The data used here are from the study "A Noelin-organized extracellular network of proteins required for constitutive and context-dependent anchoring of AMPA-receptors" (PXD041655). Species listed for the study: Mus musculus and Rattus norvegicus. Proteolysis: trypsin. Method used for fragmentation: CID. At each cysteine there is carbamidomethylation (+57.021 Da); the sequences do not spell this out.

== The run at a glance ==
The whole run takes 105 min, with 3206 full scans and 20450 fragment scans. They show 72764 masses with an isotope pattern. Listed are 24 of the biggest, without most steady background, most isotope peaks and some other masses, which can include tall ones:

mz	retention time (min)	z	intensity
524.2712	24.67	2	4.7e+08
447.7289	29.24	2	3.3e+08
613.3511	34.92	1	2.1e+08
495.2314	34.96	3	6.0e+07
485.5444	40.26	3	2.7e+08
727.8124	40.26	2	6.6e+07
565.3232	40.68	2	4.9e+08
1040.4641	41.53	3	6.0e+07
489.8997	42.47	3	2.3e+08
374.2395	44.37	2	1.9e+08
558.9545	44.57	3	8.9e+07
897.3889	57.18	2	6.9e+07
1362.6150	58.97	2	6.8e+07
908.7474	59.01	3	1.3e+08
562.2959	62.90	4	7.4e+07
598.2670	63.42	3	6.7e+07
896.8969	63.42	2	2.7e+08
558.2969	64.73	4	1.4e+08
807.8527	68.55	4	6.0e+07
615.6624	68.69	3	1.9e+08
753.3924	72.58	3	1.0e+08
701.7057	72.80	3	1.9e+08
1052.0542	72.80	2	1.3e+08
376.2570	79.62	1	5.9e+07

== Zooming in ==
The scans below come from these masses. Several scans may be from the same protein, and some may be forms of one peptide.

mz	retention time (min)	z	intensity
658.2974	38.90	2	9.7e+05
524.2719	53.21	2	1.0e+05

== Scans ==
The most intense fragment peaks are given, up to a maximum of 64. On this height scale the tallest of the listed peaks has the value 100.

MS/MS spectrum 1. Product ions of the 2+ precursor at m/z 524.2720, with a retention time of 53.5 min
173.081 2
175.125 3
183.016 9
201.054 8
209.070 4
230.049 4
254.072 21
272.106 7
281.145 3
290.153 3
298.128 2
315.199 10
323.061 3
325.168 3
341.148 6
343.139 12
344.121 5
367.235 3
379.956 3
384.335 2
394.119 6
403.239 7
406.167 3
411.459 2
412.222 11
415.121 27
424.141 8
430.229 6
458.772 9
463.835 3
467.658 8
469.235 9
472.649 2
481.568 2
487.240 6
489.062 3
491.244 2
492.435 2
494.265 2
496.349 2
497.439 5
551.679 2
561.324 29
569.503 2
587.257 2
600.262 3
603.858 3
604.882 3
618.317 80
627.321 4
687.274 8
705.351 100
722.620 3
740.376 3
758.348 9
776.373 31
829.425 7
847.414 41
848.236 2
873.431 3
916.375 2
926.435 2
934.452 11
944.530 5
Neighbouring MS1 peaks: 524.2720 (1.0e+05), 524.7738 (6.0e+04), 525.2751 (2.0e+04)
Candidate: LSAASGGTLDR
How sure: near certain
From: Noelin (Olfm1, O88998)
Annotated peaks:
173.081 2 unassigned
175.125 3 y1
183.016 9 unassigned
201.054 8 unassigned
209.070 4 unassigned
230.049 4 unassigned
254.072 21 unassigned
272.106 7 unassigned
281.145 3 y5(2+)
290.153 3 y2
298.128 2 unassigned
315.199 10 unassigned
323.061 3 unassigned
325.168 3 unassigned
341.148 6 unassigned
343.139 12 unassigned
344.121 5 unassigned
367.235 3 unassigned
379.956 3 unassigned
384.335 2 unassigned
394.119 6 unassigned
403.239 7 y3
406.167 3 unassigned
411.459 2 unassigned
412.222 11 b5-H2O
415.121 27 unassigned
424.141 8 unassigned
430.229 6 b5
458.772 9 unassigned
463.835 3 unassigned
467.658 8 unassigned
469.235 9 b6-H2O
472.649 2 unassigned
481.568 2 unassigned
487.240 6 b6
489.062 3 unassigned
491.244 2 unassigned
492.435 2 unassigned
494.265 2 unassigned
496.349 2 unassigned
497.439 5 unassigned
551.679 2 unassigned
561.324 29 unassigned
569.503 2 unassigned
587.257 2 unassigned
600.262 3 unassigned
603.858 3 unassigned
604.882 3 unassigned
618.317 80 y6
627.321 4 b8-H2O
687.274 8 unassigned
705.351 100 y7
722.620 3 unassigned
740.376 3 b9-H2O
758.348 9 unassigned
776.373 31 y8
829.425 7 y9-H2O
847.414 41 y9
848.236 2 unassigned
873.431 3 b10
916.375 2 unassigned
926.435 2 unassigned
934.452 11 y10
944.530 5 unassigned

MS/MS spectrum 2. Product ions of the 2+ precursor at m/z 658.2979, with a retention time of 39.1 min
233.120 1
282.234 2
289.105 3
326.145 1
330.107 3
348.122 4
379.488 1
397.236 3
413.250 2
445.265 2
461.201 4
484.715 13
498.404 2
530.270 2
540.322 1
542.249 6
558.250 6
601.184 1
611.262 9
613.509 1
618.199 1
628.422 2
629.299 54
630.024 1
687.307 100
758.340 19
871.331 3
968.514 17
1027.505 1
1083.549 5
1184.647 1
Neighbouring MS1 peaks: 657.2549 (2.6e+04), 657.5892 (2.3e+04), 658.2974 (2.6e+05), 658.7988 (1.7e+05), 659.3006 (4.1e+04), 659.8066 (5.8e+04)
Candidate: MTDPLAPEGDNR
How sure: likely
From: Noelin (Olfm1, O88998), if the peptide is right
Annotated peaks:
233.120 1 unassigned
282.234 2 unassigned
289.105 3 unassigned
326.145 1 unassigned
330.107 3 b3-H2O
348.122 4 b3
379.488 1 unassigned
397.236 3 unassigned
413.250 2 unassigned
445.265 2 unassigned
461.201 4 y4
484.715 13 unassigned
498.404 2 unassigned
530.270 2 a5
540.322 1 unassigned
542.249 6 y10(2+)
558.250 6 b5
601.184 1 unassigned
611.262 9 b6-H2O
613.509 1 unassigned
618.199 1 unassigned
628.422 2 unassigned
629.299 54 b6
630.024 1 unassigned
687.307 100 y6
758.340 19 y7
871.331 3 unassigned
968.514 17 y9
1027.505 1 unassigned
1083.549 5 y10
1184.647 1 unassigned

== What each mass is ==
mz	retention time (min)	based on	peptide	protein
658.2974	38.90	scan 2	MTDPLAPEGDNR (uncertain)	Olfm1, if the peptide is right
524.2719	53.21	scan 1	LSAASGGTLDR	Olfm1